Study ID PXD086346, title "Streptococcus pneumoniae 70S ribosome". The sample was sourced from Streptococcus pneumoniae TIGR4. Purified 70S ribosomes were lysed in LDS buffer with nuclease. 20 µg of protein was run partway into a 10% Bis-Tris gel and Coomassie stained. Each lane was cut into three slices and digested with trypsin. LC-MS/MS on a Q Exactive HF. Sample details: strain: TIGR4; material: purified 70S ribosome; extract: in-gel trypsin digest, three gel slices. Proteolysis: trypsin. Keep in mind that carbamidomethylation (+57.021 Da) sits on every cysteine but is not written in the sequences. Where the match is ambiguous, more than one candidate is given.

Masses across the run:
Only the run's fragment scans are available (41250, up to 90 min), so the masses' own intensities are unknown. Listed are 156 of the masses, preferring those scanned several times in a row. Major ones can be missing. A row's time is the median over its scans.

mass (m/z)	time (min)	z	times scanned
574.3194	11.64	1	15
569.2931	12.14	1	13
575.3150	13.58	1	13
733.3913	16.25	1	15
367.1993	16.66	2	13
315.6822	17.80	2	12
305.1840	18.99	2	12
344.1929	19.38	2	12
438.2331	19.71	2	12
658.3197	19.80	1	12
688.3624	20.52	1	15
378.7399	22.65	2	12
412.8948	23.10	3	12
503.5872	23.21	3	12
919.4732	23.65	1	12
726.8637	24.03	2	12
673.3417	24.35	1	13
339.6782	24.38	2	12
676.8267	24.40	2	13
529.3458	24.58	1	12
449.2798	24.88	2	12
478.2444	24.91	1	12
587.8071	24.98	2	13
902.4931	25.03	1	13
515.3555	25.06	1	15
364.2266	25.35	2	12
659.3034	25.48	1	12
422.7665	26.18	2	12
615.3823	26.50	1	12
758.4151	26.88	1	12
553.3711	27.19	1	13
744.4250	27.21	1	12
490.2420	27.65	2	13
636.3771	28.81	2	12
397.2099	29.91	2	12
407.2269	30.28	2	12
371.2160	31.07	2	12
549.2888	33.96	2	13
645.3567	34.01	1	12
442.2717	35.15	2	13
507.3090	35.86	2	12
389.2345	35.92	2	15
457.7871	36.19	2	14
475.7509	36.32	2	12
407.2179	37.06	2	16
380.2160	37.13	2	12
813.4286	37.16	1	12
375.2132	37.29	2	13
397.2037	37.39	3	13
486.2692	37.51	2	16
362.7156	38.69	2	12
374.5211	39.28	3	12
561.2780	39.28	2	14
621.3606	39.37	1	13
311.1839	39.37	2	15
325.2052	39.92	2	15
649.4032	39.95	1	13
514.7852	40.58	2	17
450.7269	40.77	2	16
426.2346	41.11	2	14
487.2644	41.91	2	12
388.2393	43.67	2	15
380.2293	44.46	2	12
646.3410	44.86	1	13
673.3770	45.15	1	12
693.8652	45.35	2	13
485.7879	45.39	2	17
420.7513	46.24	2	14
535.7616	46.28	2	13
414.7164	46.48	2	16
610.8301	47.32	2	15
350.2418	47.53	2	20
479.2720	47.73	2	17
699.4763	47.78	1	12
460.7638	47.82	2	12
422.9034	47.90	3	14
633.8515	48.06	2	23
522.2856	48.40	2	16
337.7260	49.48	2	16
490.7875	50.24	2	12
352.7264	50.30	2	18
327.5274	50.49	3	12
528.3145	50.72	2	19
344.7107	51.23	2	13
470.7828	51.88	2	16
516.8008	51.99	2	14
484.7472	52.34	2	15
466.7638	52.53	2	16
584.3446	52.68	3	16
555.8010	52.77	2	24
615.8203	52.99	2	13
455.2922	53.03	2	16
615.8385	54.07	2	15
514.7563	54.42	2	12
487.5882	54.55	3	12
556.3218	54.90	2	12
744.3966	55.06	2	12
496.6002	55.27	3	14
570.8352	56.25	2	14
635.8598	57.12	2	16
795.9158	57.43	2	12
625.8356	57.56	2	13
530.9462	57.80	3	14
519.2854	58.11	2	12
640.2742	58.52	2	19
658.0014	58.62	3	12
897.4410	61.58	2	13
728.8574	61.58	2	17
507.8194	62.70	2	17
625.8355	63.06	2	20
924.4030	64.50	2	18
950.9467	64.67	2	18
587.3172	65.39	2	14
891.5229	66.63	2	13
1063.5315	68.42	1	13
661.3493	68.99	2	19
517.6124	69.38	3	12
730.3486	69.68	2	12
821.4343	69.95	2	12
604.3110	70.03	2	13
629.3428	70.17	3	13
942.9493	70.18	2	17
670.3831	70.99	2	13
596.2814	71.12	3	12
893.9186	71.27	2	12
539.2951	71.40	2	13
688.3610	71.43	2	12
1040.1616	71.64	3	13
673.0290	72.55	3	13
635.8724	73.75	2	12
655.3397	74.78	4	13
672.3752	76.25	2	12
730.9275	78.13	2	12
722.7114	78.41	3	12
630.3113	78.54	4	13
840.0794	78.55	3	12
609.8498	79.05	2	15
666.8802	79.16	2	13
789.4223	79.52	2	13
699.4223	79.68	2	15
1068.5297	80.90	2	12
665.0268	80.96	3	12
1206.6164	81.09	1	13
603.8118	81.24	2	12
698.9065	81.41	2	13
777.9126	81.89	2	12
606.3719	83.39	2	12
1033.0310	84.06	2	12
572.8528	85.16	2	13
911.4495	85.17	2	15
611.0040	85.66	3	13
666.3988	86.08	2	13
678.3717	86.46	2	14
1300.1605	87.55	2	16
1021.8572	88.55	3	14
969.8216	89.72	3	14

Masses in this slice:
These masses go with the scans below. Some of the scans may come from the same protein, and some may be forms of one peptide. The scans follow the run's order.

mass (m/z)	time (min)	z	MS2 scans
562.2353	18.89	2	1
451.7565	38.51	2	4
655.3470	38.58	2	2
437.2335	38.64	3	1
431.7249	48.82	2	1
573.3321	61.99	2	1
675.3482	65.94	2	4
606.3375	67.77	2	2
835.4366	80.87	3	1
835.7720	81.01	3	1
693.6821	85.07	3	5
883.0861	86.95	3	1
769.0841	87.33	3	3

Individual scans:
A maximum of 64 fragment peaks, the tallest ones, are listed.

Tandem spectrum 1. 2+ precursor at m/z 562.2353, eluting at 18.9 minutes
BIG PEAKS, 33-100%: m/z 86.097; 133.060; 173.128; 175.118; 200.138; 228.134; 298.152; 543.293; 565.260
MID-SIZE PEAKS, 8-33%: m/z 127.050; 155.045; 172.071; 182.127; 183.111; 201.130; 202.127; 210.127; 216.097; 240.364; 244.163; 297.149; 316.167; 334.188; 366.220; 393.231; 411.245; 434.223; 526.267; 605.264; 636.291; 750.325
Peak labels:
- y_1, 175.118
- y_3, 434.223
- y_4, 565.260
- y_5, 636.291
- y_6, 750.325
- b_2, 172.071
- b_2-NH3, 155.045
Best hit: GNSDNAMMQR, almost certain, 99%
Source protein: Threonine--tRNA ligase (thrS, Q97PI4)

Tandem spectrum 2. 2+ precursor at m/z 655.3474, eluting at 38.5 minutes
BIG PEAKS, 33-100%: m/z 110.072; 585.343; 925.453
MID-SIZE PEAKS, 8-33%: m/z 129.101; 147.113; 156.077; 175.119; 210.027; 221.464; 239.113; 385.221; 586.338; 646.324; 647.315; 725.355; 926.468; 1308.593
Peak labels:
- y_1, 147.113
- y_3, 385.221
- y_6, 725.355
- b_5, 585.343
- y_1-H2O, 129.101
- internal TH, 239.113
- Imm-H, 110.072
Best hit: LSLRDPQDTHK, highly likely, 90%
Source protein: Threonine--tRNA ligase (thrS, Q97PI4)

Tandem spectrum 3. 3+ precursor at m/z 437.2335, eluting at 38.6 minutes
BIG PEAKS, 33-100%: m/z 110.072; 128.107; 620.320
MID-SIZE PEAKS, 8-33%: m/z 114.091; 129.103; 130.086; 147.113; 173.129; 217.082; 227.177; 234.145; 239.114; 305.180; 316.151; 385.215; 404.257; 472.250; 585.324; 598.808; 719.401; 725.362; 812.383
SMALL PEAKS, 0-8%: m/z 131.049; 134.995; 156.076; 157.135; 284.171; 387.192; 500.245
The same neutral mass as scan 2, at another charge and at about the same time. Shared peaks include scan 2's y_1, y_3 and y_6.
Peak labels:
- y_1, 147.113
- y_2, 284.171
- y_3, 385.215
- y_4, 500.245
- y_6, 725.362
- y_10^2, 598.808
- b_5, 585.324
- y_1-H2O, 129.103
- y_1-NH3, 130.086
- a_2, 173.129
- internal SLRD, 472.250
- Imm-H, 110.072
Best hit: LSLRDPQDTHK, almost certain, 99%
Source protein: Threonine--tRNA ligase (thrS, Q97PI4)

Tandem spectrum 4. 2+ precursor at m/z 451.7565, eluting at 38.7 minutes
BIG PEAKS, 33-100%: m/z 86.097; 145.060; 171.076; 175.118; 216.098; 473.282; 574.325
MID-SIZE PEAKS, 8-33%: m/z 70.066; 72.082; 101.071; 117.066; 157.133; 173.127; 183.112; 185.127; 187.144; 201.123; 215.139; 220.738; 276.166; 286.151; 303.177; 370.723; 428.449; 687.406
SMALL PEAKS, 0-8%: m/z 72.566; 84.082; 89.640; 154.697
Peak labels:
- y_1, 175.118
- y_2, 303.177
- y_4, 473.282
- y_5, 574.325
- y_6, 687.406
- b_2, 145.060
- b_3, 216.098
- y_2-NH3, 286.151
- y_7-H2O^2, 370.723
- a_2, 117.066
- internal AL-CO, 157.133
- internal AL, 185.127
- internal LT-CO, 187.144
- internal LT, 215.139
- Imm-L/I, 86.097
- Imm-Q, 101.071
Best hit: SGALTGLQR, almost certain, 99%
Source protein: Threonine--tRNA ligase (thrS, Q97PI4)

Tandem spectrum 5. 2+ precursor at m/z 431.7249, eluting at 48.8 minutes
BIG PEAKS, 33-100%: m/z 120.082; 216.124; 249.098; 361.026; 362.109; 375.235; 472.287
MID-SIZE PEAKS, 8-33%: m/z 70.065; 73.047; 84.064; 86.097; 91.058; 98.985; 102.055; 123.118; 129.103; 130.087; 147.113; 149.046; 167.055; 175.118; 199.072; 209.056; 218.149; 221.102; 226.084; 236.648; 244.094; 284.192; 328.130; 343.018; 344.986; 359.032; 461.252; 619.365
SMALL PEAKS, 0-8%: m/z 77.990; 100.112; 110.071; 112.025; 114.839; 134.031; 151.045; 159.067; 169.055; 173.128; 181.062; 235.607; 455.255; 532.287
Peak labels:
- y_1, 175.118
- y_3, 375.235
- y_4, 472.287
- y_4^2, 236.648
- y_5, 619.365
- b_2, 244.094
- y_4-NH3, 455.255
- b_2-H2O, 226.084
- a_1, 102.055
- Imm-P, 70.065
- Imm-L/I, 86.097
- Imm-F, 120.082
Best hit: ENFPSIR, highly likely, 90%
Source protein: Threonine--tRNA ligase (thrS, Q97PI4)

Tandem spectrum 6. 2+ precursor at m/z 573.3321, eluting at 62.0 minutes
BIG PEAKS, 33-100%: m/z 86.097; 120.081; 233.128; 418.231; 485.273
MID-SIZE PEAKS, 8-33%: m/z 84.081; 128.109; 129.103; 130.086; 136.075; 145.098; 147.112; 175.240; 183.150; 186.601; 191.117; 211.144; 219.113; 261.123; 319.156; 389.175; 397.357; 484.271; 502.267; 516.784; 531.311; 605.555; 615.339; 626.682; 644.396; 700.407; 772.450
Peak labels:
- y_1, 147.112
- y_3, 319.156
- y_4, 418.231
- y_5, 531.311
- y_6, 644.396
- y_7, 772.450
- y_9^2, 516.784
- b_2, 211.144
- b_4, 502.267
- b_5, 615.339
- y_1-H2O, 129.103
- y_1-NH3, 130.086
- a_2, 183.150
- internal PY-CO, 233.128
- internal PY, 261.123
- Imm-K-NH3, 84.081
- Imm-L/I, 86.097
- Imm-Y, 136.075
Best hit: IPYQLIVGDK, almost certain, 99%
Source protein: Threonine--tRNA ligase (thrS, Q97PI4)

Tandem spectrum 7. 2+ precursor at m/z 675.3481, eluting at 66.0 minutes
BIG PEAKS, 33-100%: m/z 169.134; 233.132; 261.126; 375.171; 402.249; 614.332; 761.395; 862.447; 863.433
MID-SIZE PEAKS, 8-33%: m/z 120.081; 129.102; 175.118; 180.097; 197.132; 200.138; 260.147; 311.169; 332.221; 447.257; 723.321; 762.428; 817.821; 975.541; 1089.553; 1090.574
Peak labels:
- y_1, 175.118
- y_4, 402.249
- y_6, 614.332
- y_7, 761.395
- y_8, 862.447
- y_9, 975.541
- y_10, 1089.553
- b_2, 261.126
- b_3, 375.171
- a_2, 233.132
- Imm-F, 120.081
Best hit: M(+15.99)INITFPDGAVR, almost certain, 99%
Source protein: Threonine--tRNA ligase (thrS, Q97PI4)

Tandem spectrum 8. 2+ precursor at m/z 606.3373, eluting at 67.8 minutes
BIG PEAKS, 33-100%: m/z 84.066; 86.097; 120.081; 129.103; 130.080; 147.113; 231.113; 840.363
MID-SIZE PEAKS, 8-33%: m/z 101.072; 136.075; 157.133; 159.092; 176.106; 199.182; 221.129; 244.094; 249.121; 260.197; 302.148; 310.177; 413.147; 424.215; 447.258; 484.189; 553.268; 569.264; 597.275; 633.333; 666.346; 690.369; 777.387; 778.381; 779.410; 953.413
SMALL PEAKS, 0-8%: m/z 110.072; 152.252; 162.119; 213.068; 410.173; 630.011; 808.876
Peak labels:
- y_1, 147.113
- y_2, 310.177
- y_3, 424.215
- y_4, 553.268
- y_5, 666.346
- b_2, 249.121
- y_1-H2O, 129.103
- b_2-H2O, 231.113
- b_3-H2O, 302.148
- a_2, 221.129
- Imm-L/I, 86.097
- Imm-F, 120.081
- Imm-Y, 136.075
Best hit: FTAILIENYK, almost certain, 99%
Source protein: Threonine--tRNA ligase (thrS, Q97PI4)

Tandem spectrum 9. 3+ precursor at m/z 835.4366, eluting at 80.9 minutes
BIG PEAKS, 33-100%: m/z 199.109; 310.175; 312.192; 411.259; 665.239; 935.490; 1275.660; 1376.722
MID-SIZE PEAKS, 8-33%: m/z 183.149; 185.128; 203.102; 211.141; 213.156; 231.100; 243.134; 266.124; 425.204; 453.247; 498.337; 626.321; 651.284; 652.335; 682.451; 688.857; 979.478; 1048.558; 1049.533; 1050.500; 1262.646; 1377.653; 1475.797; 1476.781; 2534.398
Peak labels:
- y_4, 498.337
- y_6, 682.451
- y_11, 1275.660
- y_12, 1376.722
- y_12^2, 688.857
- y_13, 1475.797
- b_2, 185.128
- internal IVTP, 411.259
Best hit: AITEDGSIEIVTPDHEDALPILR, highly likely, 90%
Source protein: Threonine--tRNA ligase (thrS, Q97PI4)

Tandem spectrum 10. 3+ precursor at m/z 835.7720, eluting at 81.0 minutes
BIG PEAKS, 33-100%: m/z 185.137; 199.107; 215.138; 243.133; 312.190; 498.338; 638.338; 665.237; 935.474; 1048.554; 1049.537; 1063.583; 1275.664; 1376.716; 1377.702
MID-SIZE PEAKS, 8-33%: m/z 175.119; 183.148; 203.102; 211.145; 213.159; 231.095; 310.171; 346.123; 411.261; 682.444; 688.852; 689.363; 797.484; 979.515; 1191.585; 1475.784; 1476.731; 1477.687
Peak labels:
- y_1, 175.119
- y_4, 498.338
- y_7, 797.484
- y_9, 1063.583
- y_11, 1275.664
- y_11^2, 638.338
- y_12, 1376.716
- y_12^2, 688.852
- y_13, 1475.784
- y_18-NH3^2, 979.515
- internal TED, 346.123
- internal IVTP, 411.261
Best hit: AITEDGSIEIVTPDHEDALPILR isolated at M+1, highly likely, 90%
Source protein: Threonine--tRNA ligase (thrS, Q97PI4)

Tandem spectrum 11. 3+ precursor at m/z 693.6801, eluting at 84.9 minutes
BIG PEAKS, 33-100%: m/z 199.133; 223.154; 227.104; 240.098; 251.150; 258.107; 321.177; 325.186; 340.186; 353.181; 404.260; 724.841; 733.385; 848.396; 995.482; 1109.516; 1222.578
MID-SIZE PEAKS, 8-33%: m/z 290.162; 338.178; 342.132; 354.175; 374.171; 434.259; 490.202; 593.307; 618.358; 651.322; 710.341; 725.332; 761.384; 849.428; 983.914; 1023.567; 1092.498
Peak labels:
- y_3, 404.260
- y_5, 618.358
- y_6, 733.385
- y_7, 848.396
- y_8, 995.482
- y_9, 1109.516
- y_12^2, 724.841
- b_2, 258.107
- y_9-NH3, 1092.498
- b_2-H2O, 240.098
- b_3-H2O, 353.181
- internal PE, 227.104
- internal PEI, 340.186
- internal FPE, 374.171
Best hit: EQLIFPEINFDDVDKTR, highly likely, 90%
Source protein: Large ribosomal subunit protein uL5 (rplE, Q97SV1)

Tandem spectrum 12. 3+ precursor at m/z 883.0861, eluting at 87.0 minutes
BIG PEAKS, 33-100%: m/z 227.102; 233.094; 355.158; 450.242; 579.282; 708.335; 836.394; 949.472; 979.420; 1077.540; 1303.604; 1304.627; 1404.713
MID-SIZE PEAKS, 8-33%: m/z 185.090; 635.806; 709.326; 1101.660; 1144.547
Peak labels:
- y_3, 450.242
- y_4, 579.282
- y_5, 708.335
- y_6, 836.394
- y_7, 949.472
- y_8, 1077.540
- y_10, 1303.604
- b_9-H2O, 979.420
- a_2, 233.094
- internal PE, 227.102
Best hit: EMSLNDGHLFVTPEQIQEEFQR, highly likely, 90%
Source protein: Threonine--tRNA ligase (thrS, Q97PI4)

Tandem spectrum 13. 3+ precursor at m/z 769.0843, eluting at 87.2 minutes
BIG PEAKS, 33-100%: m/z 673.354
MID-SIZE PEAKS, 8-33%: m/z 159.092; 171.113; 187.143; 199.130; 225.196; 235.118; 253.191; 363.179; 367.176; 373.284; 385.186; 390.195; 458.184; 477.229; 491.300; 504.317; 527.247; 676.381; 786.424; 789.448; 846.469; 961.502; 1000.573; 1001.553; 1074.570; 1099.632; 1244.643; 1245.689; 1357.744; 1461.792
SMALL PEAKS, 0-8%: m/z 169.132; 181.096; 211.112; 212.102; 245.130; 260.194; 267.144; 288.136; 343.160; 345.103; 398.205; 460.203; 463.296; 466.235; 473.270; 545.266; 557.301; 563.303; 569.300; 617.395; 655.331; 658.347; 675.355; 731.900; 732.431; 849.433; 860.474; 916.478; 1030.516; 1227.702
Peak labels:
- y_3, 390.195
- y_4, 477.229
- y_6, 673.354
- y_7, 786.424
- y_9, 1000.573
- y_10, 1099.632
- y_11, 1227.702
- y_13, 1461.792
- y_4-NH3, 460.203
- y_6-H2O, 655.331
- internal PHQ, 363.179
- internal PTW-H2O, 367.176
- internal PTW, 385.186
- internal PVSN, 398.205
- internal PVSNE, 527.247
- Imm-W, 159.092
Best hit: GAFPTWLAPHQVTLIPVSNEK, highly likely, 90%
Source protein: Threonine--tRNA ligase (thrS, Q97PI4)

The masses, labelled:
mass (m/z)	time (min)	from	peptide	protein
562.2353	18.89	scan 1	GNSDNAMMQR	thrS
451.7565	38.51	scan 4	SGALTGLQR	thrS
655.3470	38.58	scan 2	LSLRDPQDTHK	thrS
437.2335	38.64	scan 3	LSLRDPQDTHK	thrS
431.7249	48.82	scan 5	ENFPSIR	thrS
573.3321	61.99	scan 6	IPYQLIVGDK	thrS
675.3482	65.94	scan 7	M(+15.99)INITFPDGAVR	thrS
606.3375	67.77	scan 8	FTAILIENYK	thrS
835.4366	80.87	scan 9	AITEDGSIEIVTPDHEDALPILR	thrS
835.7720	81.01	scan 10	AITEDGSIEIVTPDHEDALPILR isolated at M+1	thrS
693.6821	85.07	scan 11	EQLIFPEINFDDVDKTR	rplE
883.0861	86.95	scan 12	EMSLNDGHLFVTPEQIQEEFQR	thrS
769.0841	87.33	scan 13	GAFPTWLAPHQVTLIPVSNEK	thrS

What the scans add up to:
- Scans 1, 2, 3, 4, 5, 6, 7, 8, 9, 10, 12 and 13: 10 peptides of Threonine--tRNA ligase (thrS, Q97PI4). These scans cover residues 1-12, 50-72, 131-137, 207-216, 369-377, 380-401, 422-432, 527-557 and 597-606 of its 647 residues.